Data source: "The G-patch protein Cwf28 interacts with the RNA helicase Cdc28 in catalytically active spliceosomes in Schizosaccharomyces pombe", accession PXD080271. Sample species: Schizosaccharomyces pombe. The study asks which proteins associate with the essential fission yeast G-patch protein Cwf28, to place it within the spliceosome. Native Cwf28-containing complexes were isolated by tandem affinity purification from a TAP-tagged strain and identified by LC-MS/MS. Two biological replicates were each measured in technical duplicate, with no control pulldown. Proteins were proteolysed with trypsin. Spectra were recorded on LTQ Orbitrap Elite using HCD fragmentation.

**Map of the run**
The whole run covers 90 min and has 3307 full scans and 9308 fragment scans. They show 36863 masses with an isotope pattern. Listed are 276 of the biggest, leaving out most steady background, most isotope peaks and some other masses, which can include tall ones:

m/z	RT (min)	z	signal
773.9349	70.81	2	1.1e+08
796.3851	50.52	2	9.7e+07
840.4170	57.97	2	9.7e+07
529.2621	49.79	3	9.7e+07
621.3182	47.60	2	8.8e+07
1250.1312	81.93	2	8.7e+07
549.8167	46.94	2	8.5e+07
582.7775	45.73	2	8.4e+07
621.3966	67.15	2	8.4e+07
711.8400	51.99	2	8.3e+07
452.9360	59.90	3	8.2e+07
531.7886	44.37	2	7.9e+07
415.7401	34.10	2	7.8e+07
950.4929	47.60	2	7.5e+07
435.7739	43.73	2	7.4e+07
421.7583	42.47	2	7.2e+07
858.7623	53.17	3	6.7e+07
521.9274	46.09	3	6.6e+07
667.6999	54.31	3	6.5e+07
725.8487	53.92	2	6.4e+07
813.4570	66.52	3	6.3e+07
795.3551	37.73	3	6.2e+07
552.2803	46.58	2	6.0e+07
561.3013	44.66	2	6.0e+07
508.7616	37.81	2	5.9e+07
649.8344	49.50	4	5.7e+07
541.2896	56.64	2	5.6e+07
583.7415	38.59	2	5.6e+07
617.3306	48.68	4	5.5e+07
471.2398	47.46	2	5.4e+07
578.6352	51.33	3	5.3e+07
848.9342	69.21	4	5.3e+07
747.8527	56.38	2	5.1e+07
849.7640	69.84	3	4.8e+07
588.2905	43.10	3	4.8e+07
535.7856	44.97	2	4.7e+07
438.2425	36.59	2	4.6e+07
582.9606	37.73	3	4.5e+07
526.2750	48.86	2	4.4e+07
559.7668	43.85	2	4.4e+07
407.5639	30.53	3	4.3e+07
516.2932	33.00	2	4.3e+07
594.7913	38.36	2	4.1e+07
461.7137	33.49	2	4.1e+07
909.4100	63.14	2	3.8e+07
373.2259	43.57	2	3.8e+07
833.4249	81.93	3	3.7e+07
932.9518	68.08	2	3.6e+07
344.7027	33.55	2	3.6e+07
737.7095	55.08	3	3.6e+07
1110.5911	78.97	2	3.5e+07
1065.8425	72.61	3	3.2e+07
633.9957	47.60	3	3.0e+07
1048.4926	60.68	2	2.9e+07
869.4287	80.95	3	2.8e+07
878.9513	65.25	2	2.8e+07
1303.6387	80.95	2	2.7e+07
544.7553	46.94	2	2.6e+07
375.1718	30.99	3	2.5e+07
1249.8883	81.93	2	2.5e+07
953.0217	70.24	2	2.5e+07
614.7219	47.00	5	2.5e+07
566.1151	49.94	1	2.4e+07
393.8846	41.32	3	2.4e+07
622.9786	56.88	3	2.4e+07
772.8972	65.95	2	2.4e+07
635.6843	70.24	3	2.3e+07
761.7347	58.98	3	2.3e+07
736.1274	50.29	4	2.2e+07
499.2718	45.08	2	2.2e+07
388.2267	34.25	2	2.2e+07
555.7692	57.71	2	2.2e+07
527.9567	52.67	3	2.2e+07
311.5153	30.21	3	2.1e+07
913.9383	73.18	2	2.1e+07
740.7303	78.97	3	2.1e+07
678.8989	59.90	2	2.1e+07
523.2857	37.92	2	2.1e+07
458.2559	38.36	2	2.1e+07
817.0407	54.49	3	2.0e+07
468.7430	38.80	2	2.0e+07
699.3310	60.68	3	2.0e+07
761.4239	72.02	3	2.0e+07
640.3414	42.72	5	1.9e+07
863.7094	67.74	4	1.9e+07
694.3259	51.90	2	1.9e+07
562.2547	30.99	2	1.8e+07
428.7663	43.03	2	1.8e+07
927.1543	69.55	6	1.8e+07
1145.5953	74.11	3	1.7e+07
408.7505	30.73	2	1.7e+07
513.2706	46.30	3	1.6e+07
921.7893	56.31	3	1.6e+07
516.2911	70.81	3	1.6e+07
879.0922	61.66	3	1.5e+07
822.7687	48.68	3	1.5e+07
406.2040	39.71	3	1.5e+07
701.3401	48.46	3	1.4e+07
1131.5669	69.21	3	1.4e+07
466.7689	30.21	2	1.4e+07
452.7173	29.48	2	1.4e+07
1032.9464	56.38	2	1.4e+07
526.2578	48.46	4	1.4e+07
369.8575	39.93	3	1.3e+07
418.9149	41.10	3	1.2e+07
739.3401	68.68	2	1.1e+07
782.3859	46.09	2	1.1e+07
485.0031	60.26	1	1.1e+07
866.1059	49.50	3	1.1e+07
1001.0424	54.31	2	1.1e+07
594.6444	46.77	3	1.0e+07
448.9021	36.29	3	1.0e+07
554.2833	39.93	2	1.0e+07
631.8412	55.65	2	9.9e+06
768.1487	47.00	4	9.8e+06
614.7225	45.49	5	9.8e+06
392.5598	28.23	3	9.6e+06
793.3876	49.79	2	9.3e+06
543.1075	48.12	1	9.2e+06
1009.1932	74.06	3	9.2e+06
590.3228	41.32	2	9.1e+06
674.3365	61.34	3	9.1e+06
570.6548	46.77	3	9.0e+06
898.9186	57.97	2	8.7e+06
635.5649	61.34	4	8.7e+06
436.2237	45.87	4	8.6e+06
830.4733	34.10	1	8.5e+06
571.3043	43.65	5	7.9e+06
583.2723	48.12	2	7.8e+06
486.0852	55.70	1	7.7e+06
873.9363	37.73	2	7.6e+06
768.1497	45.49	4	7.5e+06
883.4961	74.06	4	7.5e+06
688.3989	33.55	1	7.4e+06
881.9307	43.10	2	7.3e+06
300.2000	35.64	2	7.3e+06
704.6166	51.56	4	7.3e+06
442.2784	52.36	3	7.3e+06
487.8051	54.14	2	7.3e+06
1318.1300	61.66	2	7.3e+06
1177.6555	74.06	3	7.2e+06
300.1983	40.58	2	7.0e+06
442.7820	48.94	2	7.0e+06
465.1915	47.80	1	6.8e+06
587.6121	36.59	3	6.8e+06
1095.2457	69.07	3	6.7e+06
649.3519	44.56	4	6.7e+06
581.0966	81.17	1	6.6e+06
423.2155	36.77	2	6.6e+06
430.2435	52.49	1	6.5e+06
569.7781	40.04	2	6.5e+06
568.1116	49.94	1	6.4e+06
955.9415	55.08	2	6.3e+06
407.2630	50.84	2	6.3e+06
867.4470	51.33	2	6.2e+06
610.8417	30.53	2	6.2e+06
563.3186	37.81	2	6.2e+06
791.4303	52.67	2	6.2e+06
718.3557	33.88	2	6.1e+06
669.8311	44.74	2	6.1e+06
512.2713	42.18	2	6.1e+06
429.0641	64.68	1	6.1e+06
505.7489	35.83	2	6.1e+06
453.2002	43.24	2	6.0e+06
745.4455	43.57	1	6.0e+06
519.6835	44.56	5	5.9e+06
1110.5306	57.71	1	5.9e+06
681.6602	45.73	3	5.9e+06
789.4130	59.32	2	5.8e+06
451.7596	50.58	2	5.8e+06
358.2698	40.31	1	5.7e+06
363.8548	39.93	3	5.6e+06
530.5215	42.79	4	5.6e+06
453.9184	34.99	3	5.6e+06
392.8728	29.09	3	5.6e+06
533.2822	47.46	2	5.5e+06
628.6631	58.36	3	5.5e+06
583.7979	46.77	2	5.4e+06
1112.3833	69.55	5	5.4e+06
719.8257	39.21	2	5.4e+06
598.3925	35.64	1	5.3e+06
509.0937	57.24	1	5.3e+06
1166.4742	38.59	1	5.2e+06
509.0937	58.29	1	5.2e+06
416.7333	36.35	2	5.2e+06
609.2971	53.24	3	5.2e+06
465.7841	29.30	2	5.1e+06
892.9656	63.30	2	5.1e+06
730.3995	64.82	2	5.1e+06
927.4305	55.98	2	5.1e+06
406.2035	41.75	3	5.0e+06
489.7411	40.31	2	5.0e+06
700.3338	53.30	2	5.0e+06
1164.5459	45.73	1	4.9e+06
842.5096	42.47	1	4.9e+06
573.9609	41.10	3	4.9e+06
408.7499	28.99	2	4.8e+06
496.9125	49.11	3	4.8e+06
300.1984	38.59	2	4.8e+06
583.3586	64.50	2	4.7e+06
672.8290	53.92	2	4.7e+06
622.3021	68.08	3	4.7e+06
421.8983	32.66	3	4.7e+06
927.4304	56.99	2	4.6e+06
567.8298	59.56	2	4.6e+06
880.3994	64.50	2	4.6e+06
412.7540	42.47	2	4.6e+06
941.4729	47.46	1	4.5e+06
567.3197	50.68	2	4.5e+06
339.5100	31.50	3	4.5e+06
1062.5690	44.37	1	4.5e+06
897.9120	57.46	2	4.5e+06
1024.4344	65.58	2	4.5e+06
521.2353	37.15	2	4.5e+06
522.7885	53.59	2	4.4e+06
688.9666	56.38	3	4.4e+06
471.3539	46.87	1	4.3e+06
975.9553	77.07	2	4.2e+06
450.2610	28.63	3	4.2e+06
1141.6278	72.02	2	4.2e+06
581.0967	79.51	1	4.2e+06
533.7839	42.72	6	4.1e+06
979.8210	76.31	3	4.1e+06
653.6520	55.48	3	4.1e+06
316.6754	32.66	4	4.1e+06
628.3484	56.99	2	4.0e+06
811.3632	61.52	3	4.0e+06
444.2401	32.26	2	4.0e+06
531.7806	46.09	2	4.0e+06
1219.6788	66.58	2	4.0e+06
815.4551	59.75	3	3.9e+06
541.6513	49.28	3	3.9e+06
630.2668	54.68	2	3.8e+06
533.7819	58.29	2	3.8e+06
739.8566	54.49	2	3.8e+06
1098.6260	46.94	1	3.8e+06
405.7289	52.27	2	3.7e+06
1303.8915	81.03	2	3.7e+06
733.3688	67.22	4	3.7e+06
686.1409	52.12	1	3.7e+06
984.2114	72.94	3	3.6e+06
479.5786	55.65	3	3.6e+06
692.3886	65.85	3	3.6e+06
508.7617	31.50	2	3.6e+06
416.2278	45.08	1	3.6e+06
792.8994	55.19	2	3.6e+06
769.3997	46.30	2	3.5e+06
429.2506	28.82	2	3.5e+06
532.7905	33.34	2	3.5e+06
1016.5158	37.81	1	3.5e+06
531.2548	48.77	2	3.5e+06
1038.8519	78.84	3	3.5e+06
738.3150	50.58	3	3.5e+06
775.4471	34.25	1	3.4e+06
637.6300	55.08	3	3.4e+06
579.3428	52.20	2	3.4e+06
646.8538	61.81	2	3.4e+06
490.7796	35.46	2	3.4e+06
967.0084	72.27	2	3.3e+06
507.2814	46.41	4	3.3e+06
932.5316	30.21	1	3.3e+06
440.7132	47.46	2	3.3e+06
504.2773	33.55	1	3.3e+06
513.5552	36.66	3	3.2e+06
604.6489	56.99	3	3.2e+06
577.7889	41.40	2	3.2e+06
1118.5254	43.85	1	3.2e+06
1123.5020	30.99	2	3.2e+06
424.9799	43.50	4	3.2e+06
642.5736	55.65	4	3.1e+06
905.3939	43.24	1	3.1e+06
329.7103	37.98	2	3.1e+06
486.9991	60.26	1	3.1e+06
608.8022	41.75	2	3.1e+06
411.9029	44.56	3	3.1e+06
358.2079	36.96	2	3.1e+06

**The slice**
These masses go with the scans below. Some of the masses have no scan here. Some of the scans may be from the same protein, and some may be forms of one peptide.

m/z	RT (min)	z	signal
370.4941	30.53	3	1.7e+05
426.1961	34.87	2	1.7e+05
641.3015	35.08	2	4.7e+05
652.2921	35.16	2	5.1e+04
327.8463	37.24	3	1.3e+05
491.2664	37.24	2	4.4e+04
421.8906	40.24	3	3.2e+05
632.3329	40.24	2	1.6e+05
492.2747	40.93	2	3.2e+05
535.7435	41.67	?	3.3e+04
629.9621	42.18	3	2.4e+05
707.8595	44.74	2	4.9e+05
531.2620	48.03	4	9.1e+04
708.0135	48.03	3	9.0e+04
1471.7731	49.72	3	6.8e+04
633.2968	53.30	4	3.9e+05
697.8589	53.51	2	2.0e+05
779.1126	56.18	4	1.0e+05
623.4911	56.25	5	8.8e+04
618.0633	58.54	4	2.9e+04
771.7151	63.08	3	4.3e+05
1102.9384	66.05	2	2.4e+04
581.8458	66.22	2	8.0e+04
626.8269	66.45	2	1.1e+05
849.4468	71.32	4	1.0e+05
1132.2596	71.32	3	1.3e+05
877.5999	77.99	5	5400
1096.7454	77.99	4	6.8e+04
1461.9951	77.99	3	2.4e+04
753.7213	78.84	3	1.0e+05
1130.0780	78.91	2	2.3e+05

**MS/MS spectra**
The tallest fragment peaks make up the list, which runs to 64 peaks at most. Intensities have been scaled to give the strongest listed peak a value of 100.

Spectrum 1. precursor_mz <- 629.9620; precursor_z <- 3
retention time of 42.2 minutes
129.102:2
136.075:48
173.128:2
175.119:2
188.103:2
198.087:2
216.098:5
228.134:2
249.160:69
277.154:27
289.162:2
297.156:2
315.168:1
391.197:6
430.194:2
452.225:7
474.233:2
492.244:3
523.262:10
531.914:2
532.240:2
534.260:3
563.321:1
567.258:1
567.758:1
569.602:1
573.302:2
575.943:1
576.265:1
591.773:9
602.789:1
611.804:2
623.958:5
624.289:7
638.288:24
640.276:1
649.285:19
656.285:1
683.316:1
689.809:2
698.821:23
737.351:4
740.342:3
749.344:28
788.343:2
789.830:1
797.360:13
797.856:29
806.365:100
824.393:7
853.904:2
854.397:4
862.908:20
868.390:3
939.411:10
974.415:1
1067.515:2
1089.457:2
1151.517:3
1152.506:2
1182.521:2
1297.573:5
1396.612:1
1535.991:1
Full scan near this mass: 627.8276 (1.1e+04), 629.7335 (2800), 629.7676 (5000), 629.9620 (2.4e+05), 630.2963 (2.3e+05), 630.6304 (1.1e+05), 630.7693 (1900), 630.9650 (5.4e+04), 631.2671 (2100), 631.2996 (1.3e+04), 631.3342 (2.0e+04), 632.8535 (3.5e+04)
Ion assignments:
mz,ion
175.12,y1 +R
289.16,y2 +N
452.23,y3 +Y
523.26,y4 +A
638.29,y5 +D
737.35,y6 +V
824.39,y7 +S
939.41,y8 +D
1067.52,y9 +K
534.26,y9 2+
591.77,y10 2+ +D
1297.57,y11 +D
649.29,y11 2+
698.82,y12 2+ +V
749.34,y13 2+ +T
806.37,y14 2+ +N
862.91,y15 2+ +L
277.15,b2 +YL
391.20,b3 +N
492.24,b4 +T
1151.52,b10
576.27,b10 2+
683.32,b12 2+ +VD
640.28,y11-H2O 2+
689.81,y12-H2O 2+
740.34,y13-H2O 2+
797.36,y14-H2O 2+
797.86,y14-NH3 2+
853.90,y15-H2O 2+
854.40,y15-NH3 2+
474.23,b4-H2O
573.30,b5-H2O
567.26,b10-H2O 2+
567.76,b10-NH3 2+
249.16,a2
623.96,precursor-H2O 3+
624.29,precursor-NH3 3+
188.10,int(NT-CO)
198.09,int(NT-H2O)
216.10,int(NT)
228.13,int(LN)
297.16,int(NTV-H2O)
315.17,int(NTV)
430.19,int(NTVD)
136.08,immonium Y
Possible identities:
- YLNTVDDKDSVDAYNR, 0.99

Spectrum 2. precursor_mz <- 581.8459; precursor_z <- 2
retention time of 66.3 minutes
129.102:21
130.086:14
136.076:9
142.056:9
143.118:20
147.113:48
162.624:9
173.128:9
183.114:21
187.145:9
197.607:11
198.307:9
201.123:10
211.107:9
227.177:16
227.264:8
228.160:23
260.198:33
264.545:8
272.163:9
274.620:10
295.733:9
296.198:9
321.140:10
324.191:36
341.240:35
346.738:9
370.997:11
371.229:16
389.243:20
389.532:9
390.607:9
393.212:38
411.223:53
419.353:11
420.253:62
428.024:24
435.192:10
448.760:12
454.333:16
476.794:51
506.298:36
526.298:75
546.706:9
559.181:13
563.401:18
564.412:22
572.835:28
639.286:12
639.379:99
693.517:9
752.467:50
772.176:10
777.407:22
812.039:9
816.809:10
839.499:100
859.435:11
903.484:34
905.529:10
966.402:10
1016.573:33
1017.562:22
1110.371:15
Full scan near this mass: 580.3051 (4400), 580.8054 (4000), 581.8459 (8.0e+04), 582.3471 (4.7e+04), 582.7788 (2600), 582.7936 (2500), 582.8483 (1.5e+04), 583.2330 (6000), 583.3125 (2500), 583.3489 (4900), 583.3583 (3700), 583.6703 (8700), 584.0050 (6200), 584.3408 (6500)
Ion assignments:
mz,ion
147.11,y1 +K
260.20,y2 +L
389.24,y3 +E
526.30,y4 +H
639.38,y5 +L
752.47,y6 +L
839.50,y7 +S
420.25,y7 2+
476.79,y8 2+ +L
211.11,b2 +(pyro)-QV
324.19,b3 +L
411.22,b4 +S
903.48,b8
1016.57,b9 +L
129.10,y1-H2O
130.09,y1-NH3
371.23,y3-H2O
393.21,b4-H2O
506.30,b5-H2O
183.11,a2
296.20,a3
572.84,precursor-H2O 2+
173.13,int(LS-CO)
201.12,int(LS)
227.18,int(LL)
Possible identities:
- (pyro)-QVLSLLHELK, 0.99

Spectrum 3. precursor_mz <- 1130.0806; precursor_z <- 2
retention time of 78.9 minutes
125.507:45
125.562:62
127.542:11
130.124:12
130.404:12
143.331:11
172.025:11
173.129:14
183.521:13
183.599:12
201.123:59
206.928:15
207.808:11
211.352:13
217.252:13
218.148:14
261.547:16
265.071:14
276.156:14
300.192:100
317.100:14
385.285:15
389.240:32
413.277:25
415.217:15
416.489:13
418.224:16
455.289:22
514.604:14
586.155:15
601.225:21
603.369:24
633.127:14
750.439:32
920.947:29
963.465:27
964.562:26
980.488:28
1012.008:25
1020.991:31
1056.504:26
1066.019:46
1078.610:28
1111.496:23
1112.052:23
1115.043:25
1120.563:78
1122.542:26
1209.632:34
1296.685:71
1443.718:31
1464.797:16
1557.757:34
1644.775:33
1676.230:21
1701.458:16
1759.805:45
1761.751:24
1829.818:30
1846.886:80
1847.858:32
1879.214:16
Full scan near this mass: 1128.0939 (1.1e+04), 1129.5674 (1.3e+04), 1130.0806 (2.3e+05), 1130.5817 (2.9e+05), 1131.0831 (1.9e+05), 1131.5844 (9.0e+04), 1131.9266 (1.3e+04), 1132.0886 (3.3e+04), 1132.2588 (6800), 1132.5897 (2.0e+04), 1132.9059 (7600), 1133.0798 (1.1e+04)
Ion assignments:
mz,ion
276.16,y2 +EK
389.24,y3 +L
603.37,y5 +TL
750.44,y6 +F
964.56,y8 +TL
1078.61,y9 +N
1209.63,y10 +M
1296.69,y11 +S
1846.89,y16
980.49,y17 2+ +L
201.12,b2 +TV
300.19,b3 +V
413.28,b4 +L
963.47,b9
173.13,a2
415.22,int(VLSD)
Possible identities:
- TVVLSDSNFSMNTLFTLLEK, 0.99

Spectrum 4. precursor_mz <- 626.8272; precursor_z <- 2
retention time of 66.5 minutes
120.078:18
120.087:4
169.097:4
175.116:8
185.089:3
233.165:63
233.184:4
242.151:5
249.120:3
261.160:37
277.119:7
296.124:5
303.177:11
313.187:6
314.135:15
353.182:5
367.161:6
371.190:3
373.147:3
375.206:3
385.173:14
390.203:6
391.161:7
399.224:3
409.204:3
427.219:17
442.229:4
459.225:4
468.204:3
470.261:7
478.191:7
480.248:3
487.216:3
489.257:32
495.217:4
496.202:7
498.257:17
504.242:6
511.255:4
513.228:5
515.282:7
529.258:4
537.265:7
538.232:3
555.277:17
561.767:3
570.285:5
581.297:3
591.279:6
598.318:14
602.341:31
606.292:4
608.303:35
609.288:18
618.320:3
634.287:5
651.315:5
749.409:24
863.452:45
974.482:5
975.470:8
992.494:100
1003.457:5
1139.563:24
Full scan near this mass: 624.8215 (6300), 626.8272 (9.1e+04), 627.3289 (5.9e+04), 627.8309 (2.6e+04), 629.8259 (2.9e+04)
Ion assignments:
mz,ion
175.12,y1 +R
303.18,y2 +Q
489.26,y3 +W
602.34,y4 +L
749.41,y5 +F
375.21,y5 2+
863.45,y6 +N
992.49,y7 +E
1139.56,y8 +F
570.29,y8 2+
261.16,b2 +LF
390.20,b3 +E
504.24,b4 +N
651.32,b5 +F
974.48,y7-H2O
975.47,y7-NH3
561.77,y8-NH3 2+
487.22,b4-NH3
634.29,b5-NH3
233.17,a2
618.32,precursor-NH3 2+
277.12,int(FE)
391.16,int(FEN)
538.23,int(FENF)
Possible identities:
- LFENFLWQR, 0.99

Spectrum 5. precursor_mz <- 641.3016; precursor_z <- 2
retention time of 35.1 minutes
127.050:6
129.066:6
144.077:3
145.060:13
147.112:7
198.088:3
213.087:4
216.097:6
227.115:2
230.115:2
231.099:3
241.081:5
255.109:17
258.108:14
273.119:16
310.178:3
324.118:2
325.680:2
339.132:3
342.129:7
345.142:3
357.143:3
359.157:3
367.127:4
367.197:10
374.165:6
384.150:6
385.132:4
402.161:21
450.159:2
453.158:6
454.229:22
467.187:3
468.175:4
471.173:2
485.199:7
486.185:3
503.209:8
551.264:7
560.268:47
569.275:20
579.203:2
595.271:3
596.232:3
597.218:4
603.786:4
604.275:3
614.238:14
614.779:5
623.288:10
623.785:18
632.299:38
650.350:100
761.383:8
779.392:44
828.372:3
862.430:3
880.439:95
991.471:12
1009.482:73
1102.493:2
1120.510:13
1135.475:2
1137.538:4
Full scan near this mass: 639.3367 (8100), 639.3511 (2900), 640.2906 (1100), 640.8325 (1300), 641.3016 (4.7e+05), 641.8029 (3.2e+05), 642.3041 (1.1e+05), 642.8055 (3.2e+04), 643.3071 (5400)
Ion assignments:
mz,ion
147.11,y1 +K
310.18,y2 +Y
367.20,y3 +G
454.23,y4 +S
650.35,y6 +PV
325.68,y6 2+
779.39,y7 +E
880.44,y8 +T
1009.48,y9 +E
1137.54,y10 +Q
569.28,y10 2+
145.06,b2 +GS
273.12,b3 +Q
402.16,b4 +E
503.21,b5 +T
828.37,b8 +EPV
761.38,y7-H2O
862.43,y8-H2O
991.47,y9-H2O
1120.51,y10-NH3
560.27,y10-H2O 2+
603.79,y11-H2O 2+
604.28,y11-NH3 2+
127.05,b2-H2O
255.11,b3-H2O
384.15,b4-H2O
385.13,b4-NH3
485.20,b5-H2O
486.19,b5-NH3
614.24,b6-H2O
374.17,a4
632.30,precursor-H2O 2+
198.09,int(SQ-H2O)
213.09,int(ET-H2O)
216.10,int(SQ)
230.12,int(QE-CO)
231.10,int(ET)
258.11,int(QE)
345.14,int(SQE)
359.16,int(QET)
Possible identities:
- GSQETEPVSGYK, 0.99

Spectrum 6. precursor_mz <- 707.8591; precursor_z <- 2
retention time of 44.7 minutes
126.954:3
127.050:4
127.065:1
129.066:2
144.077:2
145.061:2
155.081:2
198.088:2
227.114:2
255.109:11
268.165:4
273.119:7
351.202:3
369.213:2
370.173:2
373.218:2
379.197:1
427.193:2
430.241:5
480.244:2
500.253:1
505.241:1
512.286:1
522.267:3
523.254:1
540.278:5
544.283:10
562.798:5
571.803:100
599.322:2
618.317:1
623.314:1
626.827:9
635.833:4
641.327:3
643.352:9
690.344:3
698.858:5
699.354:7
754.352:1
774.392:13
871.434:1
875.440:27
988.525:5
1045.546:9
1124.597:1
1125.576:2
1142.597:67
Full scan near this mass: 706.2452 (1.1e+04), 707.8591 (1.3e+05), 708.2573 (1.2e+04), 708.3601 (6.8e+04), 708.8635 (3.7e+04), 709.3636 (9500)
Ion assignments:
mz,ion
373.22,y3 +PTR
430.24,y4 +G
544.28,y5 +N
643.35,y6 +V
774.39,y7 +M
875.44,y8 +T
988.53,y9 +L
1045.55,y10 +G
1142.60,y11 +P
571.80,y11 2+
635.83,y12 2+ +Q
145.06,b2 +GS
273.12,b3 +Q
370.17,b4 +P
427.19,b5 +G
540.28,b6 +L
641.33,b7 +T
871.43,b9 +MV
1124.60,y11-H2O
1125.58,y11-NH3
562.80,y11-H2O 2+
626.83,y12-H2O 2+
127.05,b2-H2O
255.11,b3-H2O
522.27,b6-H2O
523.25,b6-NH3
623.31,b7-H2O
754.35,b8-H2O
512.29,a6
698.86,precursor-H2O 2+
155.08,int(PG)
268.17,int(PGL)
369.21,int(PGLT)
500.25,int(PGLTM)
599.32,int(PGLTMV)
699.35,precursor-H2O 2+ M+1
Possible identities:
- GSQPGLTMVNGPTR, 0.99

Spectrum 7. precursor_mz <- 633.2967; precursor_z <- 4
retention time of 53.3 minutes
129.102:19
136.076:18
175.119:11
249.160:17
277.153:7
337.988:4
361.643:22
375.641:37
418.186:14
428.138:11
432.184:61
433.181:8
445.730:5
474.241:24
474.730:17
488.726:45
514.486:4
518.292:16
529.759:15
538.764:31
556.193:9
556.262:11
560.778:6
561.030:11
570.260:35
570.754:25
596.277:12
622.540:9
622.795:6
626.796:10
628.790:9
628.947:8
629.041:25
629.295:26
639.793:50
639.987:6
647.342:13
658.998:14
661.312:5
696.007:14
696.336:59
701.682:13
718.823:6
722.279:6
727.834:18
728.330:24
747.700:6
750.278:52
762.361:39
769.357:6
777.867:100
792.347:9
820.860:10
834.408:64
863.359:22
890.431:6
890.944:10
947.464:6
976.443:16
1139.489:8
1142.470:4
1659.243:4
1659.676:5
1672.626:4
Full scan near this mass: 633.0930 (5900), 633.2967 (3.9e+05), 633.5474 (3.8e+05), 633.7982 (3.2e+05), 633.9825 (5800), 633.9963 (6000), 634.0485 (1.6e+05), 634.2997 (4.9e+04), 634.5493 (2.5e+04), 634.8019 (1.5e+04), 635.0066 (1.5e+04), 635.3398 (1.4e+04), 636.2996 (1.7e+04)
Ion assignments:
mz,ion
175.12,y1 +R
518.29,y4 +TLE
647.34,y5 +E
762.36,y6 +D
445.73,y7 2+ +K
474.24,y8 2+ +G
538.76,y9 2+ +E
596.28,y10 2+ +D
639.79,y11 2+ +S
696.34,y12 2+ +L
777.87,y13 2+ +Y
834.41,y14 2+ +L
890.94,y15 2+ +L
639.99,y16 3+ +H
659.00,y17 3+ +G
701.68,y18 3+ +Q
560.78,y19 4+ +H
428.14,b3 +C(pyrocam)FH
556.19,b4 +Q
750.28,b6 +GH
375.64,b6 2+
863.36,b7 +L
432.18,b7 2+
976.44,b8 +L
488.73,b8 2+
570.26,b9 2+ +Y
626.80,b10 2+ +L
727.83,b12 2+ +SD
792.35,b13 2+ +E
820.86,b14 2+ +G
529.76,y9-H2O 2+
769.36,y13-NH3 2+
661.31,b11-H2O 2+
718.82,b12-H2O 2+
722.28,a6
628.79,precursor-H2O 4+
629.04,precursor-NH3 4+
249.16,int(LY-CO)
277.15,int(LY)
136.08,immonium Y
561.03,y19 4+ M+1
629.30,precursor-NH3 4+ M+1
728.33,b12 2+ M+1
Possible identities:
- C(pyrocam)FHQGHLLYLSDEGKDETLER, 0.70

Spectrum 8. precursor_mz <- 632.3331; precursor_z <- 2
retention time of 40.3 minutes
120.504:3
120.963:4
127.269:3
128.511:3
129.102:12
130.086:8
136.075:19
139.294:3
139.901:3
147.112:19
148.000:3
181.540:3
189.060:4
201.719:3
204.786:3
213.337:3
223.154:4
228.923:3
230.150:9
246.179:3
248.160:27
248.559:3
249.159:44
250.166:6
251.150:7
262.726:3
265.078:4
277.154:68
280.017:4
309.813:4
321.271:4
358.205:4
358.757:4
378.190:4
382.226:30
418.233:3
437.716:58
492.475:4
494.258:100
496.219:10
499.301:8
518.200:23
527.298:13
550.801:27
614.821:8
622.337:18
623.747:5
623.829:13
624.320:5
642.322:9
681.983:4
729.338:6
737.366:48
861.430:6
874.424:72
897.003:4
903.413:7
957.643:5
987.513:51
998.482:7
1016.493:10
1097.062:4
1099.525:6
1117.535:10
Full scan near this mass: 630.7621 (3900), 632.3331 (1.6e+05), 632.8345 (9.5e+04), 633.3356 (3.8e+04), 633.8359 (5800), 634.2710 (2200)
Ion assignments:
mz,ion
147.11,y1 +K
248.16,y2 +T
622.34,y6
737.37,y7 +D
874.42,y8 +H
437.72,y8 2+
987.51,y9 +L
494.26,y9 2+
550.80,y10 2+ +L
277.15,b2 +YL
527.30,b4 +LH
642.32,b5 +D
903.41,b8 +SSS
1016.49,b9 +L
129.10,y1-H2O
130.09,y1-NH3
230.15,y2-H2O
249.16,a2
499.30,a4
223.15,int(LH-CO)
251.15,int(LH)
136.08,immonium Y
Possible identities:
- YLLHDSSSLTK, 0.99

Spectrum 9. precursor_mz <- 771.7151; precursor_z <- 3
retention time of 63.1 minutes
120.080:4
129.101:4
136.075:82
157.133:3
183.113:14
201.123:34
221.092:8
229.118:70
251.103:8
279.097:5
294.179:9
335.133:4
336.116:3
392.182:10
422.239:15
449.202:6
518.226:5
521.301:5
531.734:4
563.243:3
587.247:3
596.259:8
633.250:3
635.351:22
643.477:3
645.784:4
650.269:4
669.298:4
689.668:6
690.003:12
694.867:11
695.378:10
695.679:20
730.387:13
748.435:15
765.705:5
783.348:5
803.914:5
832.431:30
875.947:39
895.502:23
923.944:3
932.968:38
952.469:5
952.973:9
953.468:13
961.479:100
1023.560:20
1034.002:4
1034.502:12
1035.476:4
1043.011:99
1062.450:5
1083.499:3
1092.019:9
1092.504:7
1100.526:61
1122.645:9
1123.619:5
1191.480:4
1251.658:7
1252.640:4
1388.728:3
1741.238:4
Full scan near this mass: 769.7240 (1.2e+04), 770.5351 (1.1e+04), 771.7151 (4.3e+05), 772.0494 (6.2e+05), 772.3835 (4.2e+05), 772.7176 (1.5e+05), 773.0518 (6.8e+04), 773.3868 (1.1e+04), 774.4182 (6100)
Ion assignments:
mz,ion
294.18,y2 +FK
183.11,y3 2+ +A
422.24,y4 +G
521.30,y5 +V
635.35,y6 +N
748.44,y7 +I
895.50,y8 +F
1023.56,y9 +Q
1251.66,y11 +EV
1388.73,y12 +H
694.87,y12 2+
730.39,y13 2+ +A
803.91,y14 2+ +F
832.43,y15 2+ +G
875.95,y16 2+ +S
932.97,y17 2+ +N
961.48,y18 2+ +G
1043.01,y19 2+ +Y
695.68,y19 3+
1100.53,y20 2+ +D
229.12,b2 +LD
392.18,b3 +Y
449.20,b4 +G
563.24,b5 +N
531.73,b10 2+
596.26,b11 2+ +E
645.78,b12 2+ +V
783.35,b14 2+ +QF
129.10,y1-H2O
952.47,y18-H2O 2+
952.97,y18-NH3 2+
1034.00,y19-H2O 2+
1034.50,y19-NH3 2+
1092.02,y20-NH3 2+
633.25,b6-NH3
587.25,b11-H2O 2+
201.12,a2
765.71,precursor-H2O 3+
221.09,int(YG)
251.10,int(DY-CO)
279.10,int(DY)
335.13,int(YGN)
336.12,int(DYG)
120.08,immonium F
136.08,immonium Y
953.47,y18-NH3 2+ M+1
Possible identities:
- LDYGNSGFAHEVQFINVGAFK, 0.99

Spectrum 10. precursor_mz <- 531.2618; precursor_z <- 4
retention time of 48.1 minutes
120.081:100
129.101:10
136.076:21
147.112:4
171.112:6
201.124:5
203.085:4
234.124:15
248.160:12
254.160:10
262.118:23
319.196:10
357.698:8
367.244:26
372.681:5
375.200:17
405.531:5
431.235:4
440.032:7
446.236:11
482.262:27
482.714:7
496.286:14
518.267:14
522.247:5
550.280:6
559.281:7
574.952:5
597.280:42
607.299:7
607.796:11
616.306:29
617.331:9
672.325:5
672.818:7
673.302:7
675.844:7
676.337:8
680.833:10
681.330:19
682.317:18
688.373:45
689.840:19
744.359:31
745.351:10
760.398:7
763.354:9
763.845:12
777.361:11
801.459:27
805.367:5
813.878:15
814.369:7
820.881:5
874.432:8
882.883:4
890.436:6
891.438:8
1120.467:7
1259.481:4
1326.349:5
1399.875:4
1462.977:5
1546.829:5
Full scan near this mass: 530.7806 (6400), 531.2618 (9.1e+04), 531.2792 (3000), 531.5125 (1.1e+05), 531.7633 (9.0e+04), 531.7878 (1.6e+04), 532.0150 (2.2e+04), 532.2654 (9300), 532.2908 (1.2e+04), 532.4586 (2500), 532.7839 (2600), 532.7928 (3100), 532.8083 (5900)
Ion assignments:
mz,ion
147.11,y1 +K
248.16,y2 +T
319.20,y3 +A
482.26,y4 +Y
597.28,y5 +D
744.36,y6 +F
372.68,y6 2+
891.44,y7 +F
763.35,y12 2+
813.88,y13 2+ +T
254.16,b2 +RP
367.24,b3 +I
496.29,b4 +E
760.40,b6 +TY
874.43,b7 +N
559.28,b9 2+ +KD
616.31,b10 2+ +N
689.84,b11 2+ +F
820.88,b13 2+ +FD
129.10,y1-H2O
672.82,y11-H2O 2+
673.30,y11-NH3 2+
805.37,y13-NH3 2+
550.28,b9-H2O 2+
607.30,b10-H2O 2+
607.80,b10-NH3 2+
680.83,b11-H2O 2+
681.33,b11-NH3 2+
234.12,int(NF-CO)
262.12,int(NF)
120.08,immonium F
136.08,immonium Y
Possible identities:
- RPIETYNKDNFFDYATK, 0.99

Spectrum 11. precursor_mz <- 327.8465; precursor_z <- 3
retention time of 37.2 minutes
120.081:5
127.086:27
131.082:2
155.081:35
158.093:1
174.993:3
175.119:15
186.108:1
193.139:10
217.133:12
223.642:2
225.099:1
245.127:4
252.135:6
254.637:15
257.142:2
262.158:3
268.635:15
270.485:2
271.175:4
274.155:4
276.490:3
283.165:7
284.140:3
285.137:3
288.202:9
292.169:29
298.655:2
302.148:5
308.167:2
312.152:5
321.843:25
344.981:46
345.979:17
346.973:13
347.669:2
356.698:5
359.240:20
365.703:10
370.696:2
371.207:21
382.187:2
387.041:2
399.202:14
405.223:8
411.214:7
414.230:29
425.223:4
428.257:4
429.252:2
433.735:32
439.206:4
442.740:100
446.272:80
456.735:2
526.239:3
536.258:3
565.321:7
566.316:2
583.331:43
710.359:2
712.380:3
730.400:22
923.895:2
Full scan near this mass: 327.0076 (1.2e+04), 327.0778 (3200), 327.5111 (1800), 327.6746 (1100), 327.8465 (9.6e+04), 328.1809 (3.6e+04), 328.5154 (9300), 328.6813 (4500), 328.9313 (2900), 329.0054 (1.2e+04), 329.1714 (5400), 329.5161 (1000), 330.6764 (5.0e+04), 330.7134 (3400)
Ion assignments:
mz,ion
175.12,y1 +R
288.20,y2 +L
359.24,y3 +A
446.27,y4 +S
223.64,y4 2+
583.33,y5 +H
292.17,y5 2+
730.40,y6 +F
365.70,y6 2+
414.23,y7 2+ +P
276.49,y7 3+
442.74,y8 2+ +G
155.08,b2 +PG
252.14,b3 +P
399.20,b4 +F
536.26,b5 +H
268.64,b5 2+
312.15,b6 2+ +S
347.67,b7 2+ +A
158.09,y1-NH3
271.18,y2-NH3
428.26,y4-H2O
565.32,y5-H2O
283.17,y5-H2O 2+
356.70,y6-H2O 2+
405.22,y7-H2O 2+
433.74,y8-H2O 2+
127.09,a2
371.21,a4
321.84,precursor-H2O 3+
217.13,int(PF-CO)
225.10,int(HS)
245.13,int(PF)
257.14,int(FH-CO)
285.14,int(FH)
302.15,int(GPF)
382.19,int(PFH)
439.21,int(GPFH)
120.08,immonium F
Possible identities:
- PGPFHSALR, 0.99

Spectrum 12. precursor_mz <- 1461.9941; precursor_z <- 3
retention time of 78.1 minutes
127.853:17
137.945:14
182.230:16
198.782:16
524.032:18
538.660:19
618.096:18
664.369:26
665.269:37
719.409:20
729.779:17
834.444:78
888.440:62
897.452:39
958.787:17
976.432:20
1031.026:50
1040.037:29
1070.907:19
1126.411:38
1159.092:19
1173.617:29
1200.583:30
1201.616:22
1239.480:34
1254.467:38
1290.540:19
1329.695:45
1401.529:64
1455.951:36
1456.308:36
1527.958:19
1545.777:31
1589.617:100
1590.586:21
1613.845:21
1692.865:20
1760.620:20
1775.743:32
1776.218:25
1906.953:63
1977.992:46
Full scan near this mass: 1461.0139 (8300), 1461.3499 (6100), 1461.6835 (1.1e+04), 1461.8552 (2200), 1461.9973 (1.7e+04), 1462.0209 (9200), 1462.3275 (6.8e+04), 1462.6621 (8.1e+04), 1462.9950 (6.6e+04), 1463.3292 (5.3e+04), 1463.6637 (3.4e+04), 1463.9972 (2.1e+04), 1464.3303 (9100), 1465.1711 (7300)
Ion assignments:
mz,ion
665.27,y6
1126.41,y10
1254.47,y11 +Q
1401.53,y12 +F
1589.62,y14 +GM
1239.48,y22 2+
1775.74,y32 2+
719.41,b7
834.44,b8 +D
1173.62,b11 +PLE
1329.70,b13 +GV
1545.78,b15 +TD
1692.87,b16 +F
897.45,b17 2+ +T
1906.95,b18 +I
1977.99,b19 +A
1040.04,b20 2+ +T
888.44,b17-H2O 2+
1031.03,b20-H2O 2+
1455.95,precursor-H2O 3+
1456.31,precursor-NH3 3+
Possible identities:
- LLHGNALDPLEGVTDFTIATIC(cam)NDDVGMFQSDMQSDSDNK, 0.90

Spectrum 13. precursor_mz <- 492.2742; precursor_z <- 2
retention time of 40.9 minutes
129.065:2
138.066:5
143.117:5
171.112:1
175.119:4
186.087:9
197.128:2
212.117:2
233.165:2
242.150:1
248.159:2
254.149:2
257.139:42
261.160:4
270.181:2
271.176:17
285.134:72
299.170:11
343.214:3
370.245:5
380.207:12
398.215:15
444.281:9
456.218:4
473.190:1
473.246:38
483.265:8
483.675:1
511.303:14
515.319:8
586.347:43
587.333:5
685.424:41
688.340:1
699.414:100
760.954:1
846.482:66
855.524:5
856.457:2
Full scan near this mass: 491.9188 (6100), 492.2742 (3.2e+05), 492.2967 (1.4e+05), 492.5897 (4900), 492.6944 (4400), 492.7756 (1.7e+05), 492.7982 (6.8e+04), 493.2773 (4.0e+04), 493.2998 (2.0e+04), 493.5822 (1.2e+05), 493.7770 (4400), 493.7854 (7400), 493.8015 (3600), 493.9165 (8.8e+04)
Ion assignments:
mz,ion
175.12,y1 +R
473.25,y4 +PSN
699.41,y6 +LL
846.48,y7 +F
285.13,b2 +HF
398.22,b3 +L
511.30,b4 +L
456.22,y4-NH3
380.21,b3-H2O
257.14,a2
483.27,precursor-H2O 2+
233.17,int(FL-CO)
261.16,int(FL)
Possible identities:
- HFLLPSNR, 0.99
Likely co-fragmented peptide: GAGLVAAPVTK/2 at m/z 492.30, with b2 129.07, b3 186.09, y2 248.16, b4 299.17, y4 444.28, y5 515.32, y7 685.42, y9 855.52

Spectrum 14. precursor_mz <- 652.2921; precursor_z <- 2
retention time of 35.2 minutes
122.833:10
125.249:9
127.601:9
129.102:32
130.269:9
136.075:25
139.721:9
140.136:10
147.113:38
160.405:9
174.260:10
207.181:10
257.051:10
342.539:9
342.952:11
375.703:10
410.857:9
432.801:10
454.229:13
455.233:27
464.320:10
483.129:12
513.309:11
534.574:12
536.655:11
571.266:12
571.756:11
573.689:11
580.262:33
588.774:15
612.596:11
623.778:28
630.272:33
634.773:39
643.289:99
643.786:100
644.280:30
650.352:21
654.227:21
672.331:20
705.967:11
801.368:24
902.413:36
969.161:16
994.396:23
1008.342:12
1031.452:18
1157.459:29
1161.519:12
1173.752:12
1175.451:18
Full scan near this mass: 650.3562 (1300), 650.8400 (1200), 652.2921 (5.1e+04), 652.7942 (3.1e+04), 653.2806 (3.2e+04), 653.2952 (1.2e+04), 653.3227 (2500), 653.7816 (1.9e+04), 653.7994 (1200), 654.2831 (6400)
Against scan 5, this peptide measures about 21.98 Da heavier. The peaks in common include scan 5's y1, y4 and y6. Shifted by that mass, divided by the ion's charge: scan 5's y7 to 801.37, y8 to 902.41, y9 to 1031.45, y10 2+ to 580.26.
Ion assignments:
mz,ion
147.11,y1 +K
454.23,y4 +SGY
650.35,y6 +PV
801.37,y7 +E(na)
902.41,y8 +T
1031.45,y9 +E
580.26,y10 2+ +Q
623.78,y11 2+ +S
654.23,b6
994.40,b10
1157.46,b11 +Y
129.10,y1-H2O
571.27,y10-H2O 2+
571.76,y10-NH3 2+
643.29,precursor-H2O 2+
643.79,precursor-NH3 2+
136.08,immonium Y
Possible identities:
- GSQETEPVSGYK and a sodium ion in place of a proton (+21.982 Da), position not fixed by the fragments, 0.90

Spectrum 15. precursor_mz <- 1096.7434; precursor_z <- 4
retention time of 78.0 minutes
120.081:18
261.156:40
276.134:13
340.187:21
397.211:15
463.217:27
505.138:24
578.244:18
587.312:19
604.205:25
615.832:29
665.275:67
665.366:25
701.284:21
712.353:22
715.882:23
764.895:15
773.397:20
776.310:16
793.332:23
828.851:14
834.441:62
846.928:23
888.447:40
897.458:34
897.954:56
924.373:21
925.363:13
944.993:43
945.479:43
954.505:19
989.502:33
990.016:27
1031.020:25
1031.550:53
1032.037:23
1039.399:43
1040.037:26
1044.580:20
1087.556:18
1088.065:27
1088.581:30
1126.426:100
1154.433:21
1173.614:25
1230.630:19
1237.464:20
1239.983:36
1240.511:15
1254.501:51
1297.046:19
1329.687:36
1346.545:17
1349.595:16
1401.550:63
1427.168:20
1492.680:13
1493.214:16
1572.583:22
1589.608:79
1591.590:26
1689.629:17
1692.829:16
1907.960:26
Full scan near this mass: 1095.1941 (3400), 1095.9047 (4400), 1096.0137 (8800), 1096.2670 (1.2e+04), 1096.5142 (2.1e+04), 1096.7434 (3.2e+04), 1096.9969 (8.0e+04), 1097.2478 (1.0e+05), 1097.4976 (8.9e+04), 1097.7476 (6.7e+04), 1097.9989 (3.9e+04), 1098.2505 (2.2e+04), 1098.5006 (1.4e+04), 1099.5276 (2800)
The same neutral mass as scan 12, in a different charge state and at about the same time. Shared peaks include scan 12's b11, b16, b17 2+, b20 2+, y6, y10, y12 and y14.
Ion assignments:
mz,ion
261.16,y2 +NK
463.22,y4 +SD
578.24,y5 +D
665.28,y6 +S
793.33,y7 +Q
924.37,y8 +M
1039.40,y9 +D
1126.43,y10 +S
1254.50,y11 +Q
1401.55,y12 +F
701.28,y12 2+
1589.61,y14 +GM
1346.55,y24 2+
834.44,b8
1044.58,b10 +PL
1173.61,b11 +E
587.31,b11 2+
1230.63,b12 +G
615.83,b12 2+
665.37,b13 2+ +V
715.88,b14 2+ +T
773.40,b15 2+ +D
1692.83,b16 +F
846.93,b16 2+
897.46,b17 2+ +T
989.50,b19 2+ +IA
1040.04,b20 2+ +T
776.31,y7-NH3
1237.46,y11-NH3
1572.58,y14-NH3
764.90,b15-NH3 2+
888.45,b17-H2O 2+
944.99,b18-H2O 2+
945.48,b18-NH3 2+
1031.02,b20-H2O 2+
1088.07,b21-NH3 2+
276.13,int(FQ)
340.19,int(PLE)
120.08,immonium F
897.95,b17 2+ M+1
Possible identities:
- LLHGNALDPLEGVTDFTIATIC(cam)NDDVGMFQSDMQSDSDNK, 0.99

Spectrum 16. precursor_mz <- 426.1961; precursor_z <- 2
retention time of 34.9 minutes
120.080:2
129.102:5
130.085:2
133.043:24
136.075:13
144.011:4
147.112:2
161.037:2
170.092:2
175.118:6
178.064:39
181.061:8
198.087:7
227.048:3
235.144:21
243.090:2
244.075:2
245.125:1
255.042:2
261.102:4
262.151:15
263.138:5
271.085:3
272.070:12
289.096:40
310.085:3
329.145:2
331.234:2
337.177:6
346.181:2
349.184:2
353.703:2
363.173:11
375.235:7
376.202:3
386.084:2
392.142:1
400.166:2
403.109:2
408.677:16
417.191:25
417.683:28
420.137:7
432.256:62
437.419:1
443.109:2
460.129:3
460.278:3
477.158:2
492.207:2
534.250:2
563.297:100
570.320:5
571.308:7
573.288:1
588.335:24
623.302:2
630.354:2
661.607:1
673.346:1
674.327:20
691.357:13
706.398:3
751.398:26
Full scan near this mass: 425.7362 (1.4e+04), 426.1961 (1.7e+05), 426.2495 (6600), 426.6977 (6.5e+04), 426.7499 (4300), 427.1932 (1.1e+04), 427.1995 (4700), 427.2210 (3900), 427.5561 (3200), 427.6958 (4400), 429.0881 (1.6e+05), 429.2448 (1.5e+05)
Ion assignments:
mz,ion
175.12,y1 +R
262.15,y2 +S
375.24,y3 +L
432.26,y4 +G
563.30,y5 +M
691.36,y6 +Q
346.18,y6 2+
289.10,b2 +C(cam)Q
420.14,b3 +M
477.16,b4 +G
245.13,y2-NH3
673.35,y6-H2O
674.33,y6-NH3
337.18,y6-H2O 2+
271.09,b2-H2O
272.07,b2-NH3
403.11,b3-NH3
460.13,b4-NH3
133.04,a1
261.10,a2
392.14,a3
417.19,precursor-H2O 2+
417.68,precursor-NH3 2+
Possible identities:
- C(cam)QMGLSR, 0.98

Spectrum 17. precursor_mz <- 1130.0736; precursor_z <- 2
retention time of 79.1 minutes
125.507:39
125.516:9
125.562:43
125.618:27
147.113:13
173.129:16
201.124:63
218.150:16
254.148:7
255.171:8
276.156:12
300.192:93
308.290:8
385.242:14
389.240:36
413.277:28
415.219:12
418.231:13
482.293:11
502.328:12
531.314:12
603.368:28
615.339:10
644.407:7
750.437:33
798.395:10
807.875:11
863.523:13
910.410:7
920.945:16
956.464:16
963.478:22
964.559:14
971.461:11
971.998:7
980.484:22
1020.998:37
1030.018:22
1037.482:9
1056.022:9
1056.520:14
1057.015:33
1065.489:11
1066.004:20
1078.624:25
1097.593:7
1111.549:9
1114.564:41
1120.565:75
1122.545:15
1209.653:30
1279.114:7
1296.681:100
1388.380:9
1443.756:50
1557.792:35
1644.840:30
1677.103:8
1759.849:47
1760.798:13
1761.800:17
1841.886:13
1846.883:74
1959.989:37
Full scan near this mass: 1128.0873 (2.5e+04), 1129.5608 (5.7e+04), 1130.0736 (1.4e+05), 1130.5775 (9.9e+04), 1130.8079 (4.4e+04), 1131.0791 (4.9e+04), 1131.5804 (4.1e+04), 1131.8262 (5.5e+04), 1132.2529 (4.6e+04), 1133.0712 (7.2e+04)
The same precursor as scan 3 and at about the same time. The peaks in common include that scan's y5, y6, y8, y9, y10, y11, y16 and y17 2+.
Ion assignments:
mz,ion
147.11,y1 +K
276.16,y2 +E
389.24,y3 +L
502.33,y4 +L
603.37,y5 +T
750.44,y6 +F
863.52,y7 +L
964.56,y8 +T
1078.62,y9 +N
1209.65,y10 +M
1296.68,y11 +S
1443.76,y12 +F
1557.79,y13 +N
1644.84,y14 +S
1759.85,y15 +D
1846.88,y16 +S
1959.99,y17 +L
980.48,y17 2+
1030.02,y18 2+ +V
201.12,b2 +TV
300.19,b3 +V
413.28,b4 +L
615.34,b6 +SD
963.48,b9 +SNF
482.29,b5-H2O
798.40,b8-H2O
173.13,a2
415.22,int(VLSD)
Possible identities:
- TVVLSDSNFSMNTLFTLLEK, 0.90

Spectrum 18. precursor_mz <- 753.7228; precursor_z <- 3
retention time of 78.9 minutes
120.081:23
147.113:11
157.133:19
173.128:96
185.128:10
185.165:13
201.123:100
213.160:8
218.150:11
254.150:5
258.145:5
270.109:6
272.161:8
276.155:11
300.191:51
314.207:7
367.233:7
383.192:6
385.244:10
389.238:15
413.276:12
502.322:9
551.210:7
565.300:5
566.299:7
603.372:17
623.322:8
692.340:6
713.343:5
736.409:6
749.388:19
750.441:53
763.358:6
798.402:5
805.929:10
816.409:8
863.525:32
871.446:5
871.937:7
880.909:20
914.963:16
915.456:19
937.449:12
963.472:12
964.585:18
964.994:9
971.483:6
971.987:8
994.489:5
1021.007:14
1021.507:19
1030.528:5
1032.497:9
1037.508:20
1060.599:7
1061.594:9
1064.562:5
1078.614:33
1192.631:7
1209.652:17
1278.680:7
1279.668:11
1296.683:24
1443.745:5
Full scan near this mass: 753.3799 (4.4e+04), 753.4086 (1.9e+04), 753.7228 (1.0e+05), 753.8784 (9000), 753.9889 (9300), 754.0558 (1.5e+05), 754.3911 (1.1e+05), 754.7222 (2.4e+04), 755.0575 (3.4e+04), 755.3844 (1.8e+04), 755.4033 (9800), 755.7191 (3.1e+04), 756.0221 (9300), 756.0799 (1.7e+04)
Same neutral mass as scan 3, in a different charge state and at about the same time. Recurring here: that scan's b9, y2, y3, y5, y6, y9, y10 and y11.
Ion assignments:
mz,ion
147.11,y1 +K
276.16,y2 +E
389.24,y3 +L
502.32,y4 +L
603.37,y5 +T
750.44,y6 +F
863.53,y7 +L
1078.61,y9 +NT
1209.65,y10 +M
1296.68,y11 +S
1443.75,y12 +F
201.12,b2 +TV
300.19,b3 +V
413.28,b4 +L
816.41,b8
963.47,b9 +F
258.15,y2-H2O
1060.60,y9-H2O
1061.59,y9-NH3
1192.63,y10-NH3
1278.68,y11-H2O
1279.67,y11-NH3
971.48,y17-H2O 2+
1021.51,y18-NH3 2+
798.40,b8-H2O
1032.50,b10-H2O
173.13,a2
185.17,int(VL-CO)
213.16,int(VL)
120.08,immonium F
971.99,y17-H2O 2+ M+1
Possible identities:
- TVVLSDSNFSMNTLFTLLEK, 0.99

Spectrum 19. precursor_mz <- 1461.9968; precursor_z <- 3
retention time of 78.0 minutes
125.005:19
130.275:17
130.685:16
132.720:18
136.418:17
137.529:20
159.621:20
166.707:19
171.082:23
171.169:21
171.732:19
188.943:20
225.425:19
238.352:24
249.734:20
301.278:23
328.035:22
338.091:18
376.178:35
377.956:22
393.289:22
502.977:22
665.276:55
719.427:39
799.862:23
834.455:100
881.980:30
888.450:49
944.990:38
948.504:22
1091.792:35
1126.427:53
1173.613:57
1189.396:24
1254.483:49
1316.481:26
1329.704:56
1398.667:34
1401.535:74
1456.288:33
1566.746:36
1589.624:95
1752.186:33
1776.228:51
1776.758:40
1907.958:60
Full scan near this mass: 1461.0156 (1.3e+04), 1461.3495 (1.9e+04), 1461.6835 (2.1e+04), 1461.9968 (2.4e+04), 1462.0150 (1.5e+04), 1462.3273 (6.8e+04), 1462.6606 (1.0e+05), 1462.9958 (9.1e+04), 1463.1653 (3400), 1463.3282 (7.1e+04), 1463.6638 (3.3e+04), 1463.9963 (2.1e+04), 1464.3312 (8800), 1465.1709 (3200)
The same precursor as scan 12 and at about the same time. The peaks in common include scan 12's b8, b11, b13, y6, y10, y11, y12 and y14.
Ion assignments:
mz,ion
376.18,y3 +DNK
665.28,y6 +SDS
1126.43,y10
1254.48,y11 +Q
1401.54,y12 +F
1589.62,y14 +GM
719.43,b7
834.46,b8 +D
1173.61,b11 +PLE
1329.70,b13 +GV
888.45,b17-H2O 2+
944.99,b18-H2O 2+
Possible identities:
- LLHGNALDPLEGVTDFTIATIC(cam)NDDVGMFQSDMQSDSDNK, 0.90

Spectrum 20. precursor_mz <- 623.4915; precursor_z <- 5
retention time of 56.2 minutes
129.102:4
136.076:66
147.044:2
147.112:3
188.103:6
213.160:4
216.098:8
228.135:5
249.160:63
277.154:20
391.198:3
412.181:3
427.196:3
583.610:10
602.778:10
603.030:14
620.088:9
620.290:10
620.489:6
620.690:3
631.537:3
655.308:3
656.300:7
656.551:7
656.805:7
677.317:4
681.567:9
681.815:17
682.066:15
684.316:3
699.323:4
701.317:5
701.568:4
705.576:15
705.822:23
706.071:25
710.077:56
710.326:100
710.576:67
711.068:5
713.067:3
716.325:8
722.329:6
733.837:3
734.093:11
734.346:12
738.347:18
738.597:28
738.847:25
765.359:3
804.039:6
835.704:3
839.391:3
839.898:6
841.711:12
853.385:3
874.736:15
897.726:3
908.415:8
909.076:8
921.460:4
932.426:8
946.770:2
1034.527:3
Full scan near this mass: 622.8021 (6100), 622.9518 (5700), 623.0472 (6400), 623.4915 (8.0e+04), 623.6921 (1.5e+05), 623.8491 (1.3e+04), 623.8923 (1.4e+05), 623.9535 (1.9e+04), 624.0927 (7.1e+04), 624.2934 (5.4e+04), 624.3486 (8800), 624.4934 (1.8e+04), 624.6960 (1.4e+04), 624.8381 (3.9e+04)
Ion assignments:
mz,ion
147.11,y1 +K
716.33,y6
853.39,y7 +H
427.20,y7 2+
839.39,y13 2+
583.61,y14 3+ +A
932.43,y15 2+ +D
722.33,y18 3+ +DSV
841.71,y21 3+ +DDK
874.74,y22 3+ +V
908.42,y23 3+ +T
277.15,b2 +YL
391.20,b3 +N
129.10,y1-H2O
249.16,a2
620.09,precursor-NH3 5+
188.10,int(NT-CO)
216.10,int(NT)
228.14,int(LN)
136.08,immonium Y
620.29,precursor-NH3 5+ M+1
620.49,precursor-NH3 5+ M+2
620.69,precursor-NH3 5+ M+3
839.90,y13 2+ M+1
Possible identities:
- YLNTVDDKDSVDAYNRFPFHSYFGDK, 0.90

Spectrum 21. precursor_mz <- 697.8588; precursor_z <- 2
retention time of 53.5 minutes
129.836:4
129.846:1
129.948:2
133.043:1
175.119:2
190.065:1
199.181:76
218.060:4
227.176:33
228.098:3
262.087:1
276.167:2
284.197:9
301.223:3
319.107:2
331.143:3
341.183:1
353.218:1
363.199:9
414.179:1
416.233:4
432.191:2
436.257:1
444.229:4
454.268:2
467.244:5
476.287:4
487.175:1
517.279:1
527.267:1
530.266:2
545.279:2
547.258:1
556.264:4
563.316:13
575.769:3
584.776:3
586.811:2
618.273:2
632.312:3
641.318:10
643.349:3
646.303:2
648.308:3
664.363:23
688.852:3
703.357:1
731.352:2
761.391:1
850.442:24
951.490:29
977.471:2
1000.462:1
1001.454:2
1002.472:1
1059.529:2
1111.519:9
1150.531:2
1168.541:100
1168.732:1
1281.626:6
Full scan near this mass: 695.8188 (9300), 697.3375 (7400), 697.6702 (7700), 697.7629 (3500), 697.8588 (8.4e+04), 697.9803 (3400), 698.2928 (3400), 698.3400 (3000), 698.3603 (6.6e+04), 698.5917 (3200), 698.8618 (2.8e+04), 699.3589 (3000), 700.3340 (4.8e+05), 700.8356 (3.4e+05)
Ion assignments:
mz,ion
175.12,y1 +R
276.17,y2 +T
363.20,y3 +S
476.29,y4 +L
563.32,y5 +S
664.36,y6 +T
850.44,y7 +W
951.49,y8 +T
1111.52,y9 +C(cam)
556.26,y9 2+
1168.54,y10 +G
584.78,y10 2+
1281.63,y11 +I
641.32,y11 2+
227.18,b2 +II
284.20,b3 +G
444.23,b4 +C(cam)
545.28,b5 +T
731.35,b6 +W
467.24,y8-H2O 2+
547.26,y9-H2O 2+
1150.53,y10-H2O
575.77,y10-H2O 2+
632.31,y11-H2O 2+
527.27,b5-H2O
199.18,a2
416.23,a4
517.28,a5
703.36,a6
688.85,precursor-H2O 2+
190.07,int(GC(cam)-CO)
218.06,int(GC(cam))
262.09,int(C(cam)T)
319.11,int(GC(cam)T)
331.14,int(IGC(cam))
432.19,int(IGC(cam)T)
133.04,immonium C(cam)
Possible identities:
- IIGC(cam)TWTSLSTR, 0.99

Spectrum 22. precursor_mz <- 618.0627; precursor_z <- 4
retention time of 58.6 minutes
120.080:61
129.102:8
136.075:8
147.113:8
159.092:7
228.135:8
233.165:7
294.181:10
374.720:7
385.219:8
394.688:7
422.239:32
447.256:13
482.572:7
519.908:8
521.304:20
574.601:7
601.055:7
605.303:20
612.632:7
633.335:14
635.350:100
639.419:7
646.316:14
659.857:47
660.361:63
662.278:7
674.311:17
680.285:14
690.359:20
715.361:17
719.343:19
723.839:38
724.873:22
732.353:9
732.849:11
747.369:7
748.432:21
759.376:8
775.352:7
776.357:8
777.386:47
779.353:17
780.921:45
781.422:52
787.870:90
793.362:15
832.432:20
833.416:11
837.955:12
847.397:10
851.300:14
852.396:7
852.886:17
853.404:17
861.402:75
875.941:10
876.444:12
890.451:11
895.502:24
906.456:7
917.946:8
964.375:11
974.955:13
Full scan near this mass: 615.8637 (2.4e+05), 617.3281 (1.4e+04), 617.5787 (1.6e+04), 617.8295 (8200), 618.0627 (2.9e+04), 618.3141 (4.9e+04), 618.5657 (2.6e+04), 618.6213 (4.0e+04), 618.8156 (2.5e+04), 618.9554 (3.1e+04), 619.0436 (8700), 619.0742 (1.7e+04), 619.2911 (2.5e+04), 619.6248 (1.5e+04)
Compared with scan 9, this peptide measures about 156.10 Da heavier. The peaks in common include scan 9's y2, y4, y5, y6, y7, y8, y15 2+ and y16 2+. Moved by the same mass, divided by the ion's charge: scan 9's b2 to 385.22 (b3 here), b4 to 605.30 (b5 here), b5 to 719.34 (b6 here), b11 2+ to 674.31 (b12 2+ here), b12 2+ to 723.84 (b13 2+ here).
Ion assignments:
mz,ion
147.11,y1 +K
294.18,y2 +F
422.24,y4 +GA
521.30,y5 +V
635.35,y6 +N
748.43,y7 +I
374.72,y7 2+
895.50,y8 +F
832.43,y15 2+
875.94,y16 2+ +S
385.22,b3 +RLD
605.30,b5 +YG
719.34,b6 +N
674.31,b12 2+
723.84,b13 2+ +V
787.87,b14 2+ +Q
861.40,b15 2+ +F
574.60,b15 3+
917.95,b16 2+ +I
129.10,y1-H2O
394.69,b7-H2O 2+
779.35,b14-NH3 2+
852.40,b15-H2O 2+
852.89,b15-NH3 2+
228.14,int(VQ)
120.08,immonium F
136.08,immonium Y
876.44,y16 2+ M+1
Possible identities:
- RLDYGNSGFAHEVQFINVGAFK, 0.99

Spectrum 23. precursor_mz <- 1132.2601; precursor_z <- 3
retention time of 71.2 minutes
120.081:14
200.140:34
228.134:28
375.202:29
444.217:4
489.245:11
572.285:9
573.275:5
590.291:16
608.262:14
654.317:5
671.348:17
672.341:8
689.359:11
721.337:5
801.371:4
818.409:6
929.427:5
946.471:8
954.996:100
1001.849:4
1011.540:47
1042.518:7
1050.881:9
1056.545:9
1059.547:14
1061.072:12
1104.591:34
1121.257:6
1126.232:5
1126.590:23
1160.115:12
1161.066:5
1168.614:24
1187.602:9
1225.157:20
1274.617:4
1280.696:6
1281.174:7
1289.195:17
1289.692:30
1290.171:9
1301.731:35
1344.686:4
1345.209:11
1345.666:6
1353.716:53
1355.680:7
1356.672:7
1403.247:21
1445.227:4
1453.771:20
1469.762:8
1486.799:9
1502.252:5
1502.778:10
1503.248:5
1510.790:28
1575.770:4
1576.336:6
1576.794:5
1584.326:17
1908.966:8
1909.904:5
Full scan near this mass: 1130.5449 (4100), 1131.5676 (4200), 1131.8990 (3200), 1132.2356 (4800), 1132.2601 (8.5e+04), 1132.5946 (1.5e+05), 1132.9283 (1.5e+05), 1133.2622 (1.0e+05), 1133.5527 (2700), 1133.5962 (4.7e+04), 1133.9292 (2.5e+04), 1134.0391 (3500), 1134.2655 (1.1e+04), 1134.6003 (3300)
Ion assignments:
mz,ion
1301.73,y12
1908.97,y17
955.00,y17 2+
1011.54,y18 2+ +L
1061.07,y19 2+ +V
1104.59,y20 2+ +S
1168.61,y21 2+ +Q
1225.16,y22 2+ +L
1289.20,y23 2+ +Q
1353.72,y24 2+ +E
1403.25,y25 2+ +V
1453.77,y26 2+ +T
1510.79,y27 2+ +N
1584.33,y28 2+ +F
1056.55,y28 3+
228.13,b2 +NL
375.20,b3 +F
489.25,b4 +N
590.29,b5 +T
689.36,b6 +V
818.41,b7 +E
946.47,b8 +Q
1059.55,b9 +L
1187.60,b10 +Q
1486.80,b13 +SVL
1160.12,y21-NH3 2+
1345.21,y24-NH3 2+
572.29,b5-H2O
671.35,b6-H2O
672.34,b6-NH3
801.37,b7-NH3
929.43,b8-NH3
1042.52,b9-NH3
1355.68,b12-H2O
1356.67,b12-NH3
1469.76,b13-NH3
1503.25,b27-NH3 2+
200.14,a2
1126.59,precursor-NH3 3+
608.26,int(PNC(cam)HV)
120.08,immonium F
1289.69,y23 2+ M+1
Possible identities:
- NLFNTVEQLQSVLPNC(cam)HVPSNLSTESLLIK, 0.90

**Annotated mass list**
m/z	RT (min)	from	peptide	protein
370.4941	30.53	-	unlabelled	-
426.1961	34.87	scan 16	C(cam)QMGLSR	cwf11 (or a close relative)
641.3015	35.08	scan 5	GSQETEPVSGYK	cwf11
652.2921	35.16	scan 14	GSQETEPVSGYK, carrying a sodium ion in place of a proton (+21.982 Da) at an undetermined site	cwf11
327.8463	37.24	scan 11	PGPFHSALR	cwf11
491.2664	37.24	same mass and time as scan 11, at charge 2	PGPFHSALR	cwf11
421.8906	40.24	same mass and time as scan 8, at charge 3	YLLHDSSSLTK	cwf11
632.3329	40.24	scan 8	YLLHDSSSLTK	cwf11
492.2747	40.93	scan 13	HFLLPSNR	cwf11
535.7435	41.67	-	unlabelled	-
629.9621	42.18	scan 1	YLNTVDDKDSVDAYNR	cwf11
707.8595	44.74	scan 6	GSQPGLTMVNGPTR	cwf11
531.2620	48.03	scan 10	RPIETYNKDNFFDYATK	cwf11
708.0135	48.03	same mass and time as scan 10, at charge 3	RPIETYNKDNFFDYATK	cwf11
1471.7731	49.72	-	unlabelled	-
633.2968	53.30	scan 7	C(pyrocam)FHQGHLLYLSDEGKDETLER (uncertain)	cwf11, if the peptide is right
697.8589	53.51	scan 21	IIGC(cam)TWTSLSTR	cwf11
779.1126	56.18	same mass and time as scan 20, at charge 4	YLNTVDDKDSVDAYNRFPFHSYFGDK	cwf11
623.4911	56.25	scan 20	YLNTVDDKDSVDAYNRFPFHSYFGDK	cwf11
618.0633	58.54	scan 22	RLDYGNSGFAHEVQFINVGAFK	cwf11
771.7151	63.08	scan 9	LDYGNSGFAHEVQFINVGAFK	cwf11
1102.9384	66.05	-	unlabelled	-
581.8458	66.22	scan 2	(pyro)-QVLSLLHELK	cwf11
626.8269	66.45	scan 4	LFENFLWQR	cwf11
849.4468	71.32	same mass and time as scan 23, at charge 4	NLFNTVEQLQSVLPNC(cam)HVPSNLSTESLLIK	cwf11
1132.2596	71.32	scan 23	NLFNTVEQLQSVLPNC(cam)HVPSNLSTESLLIK	cwf11
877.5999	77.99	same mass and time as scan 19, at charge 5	LLHGNALDPLEGVTDFTIATIC(cam)NDDVGMFQSDMQSDSDNK	cwf11
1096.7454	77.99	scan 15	LLHGNALDPLEGVTDFTIATIC(cam)NDDVGMFQSDMQSDSDNK	cwf11
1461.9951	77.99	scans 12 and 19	LLHGNALDPLEGVTDFTIATIC(cam)NDDVGMFQSDMQSDSDNK	cwf11
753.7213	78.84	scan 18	TVVLSDSNFSMNTLFTLLEK	cwf11
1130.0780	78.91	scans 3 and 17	TVVLSDSNFSMNTLFTLLEK	cwf11

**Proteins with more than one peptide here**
- Scans 1, 2, 3, 4, 5, 6, 8, 9, 10, 11, 12, 13, 14, 15, 16, 17, 18, 19, 20, 21, 22 and 23: 17 peptides of Pre-mRNA-splicing factor cwf11 (cwf11, O94508). These scans cover residues 47-65, 163-173, 503-518, 542-581, 669-698, 716-723, 738-751, 774-793, 869-894, 897-913, 951-962 and 1074-1107 of its 1284 residues. 1 of the peptides could also come from a close relative. Scan 7 may belong here too.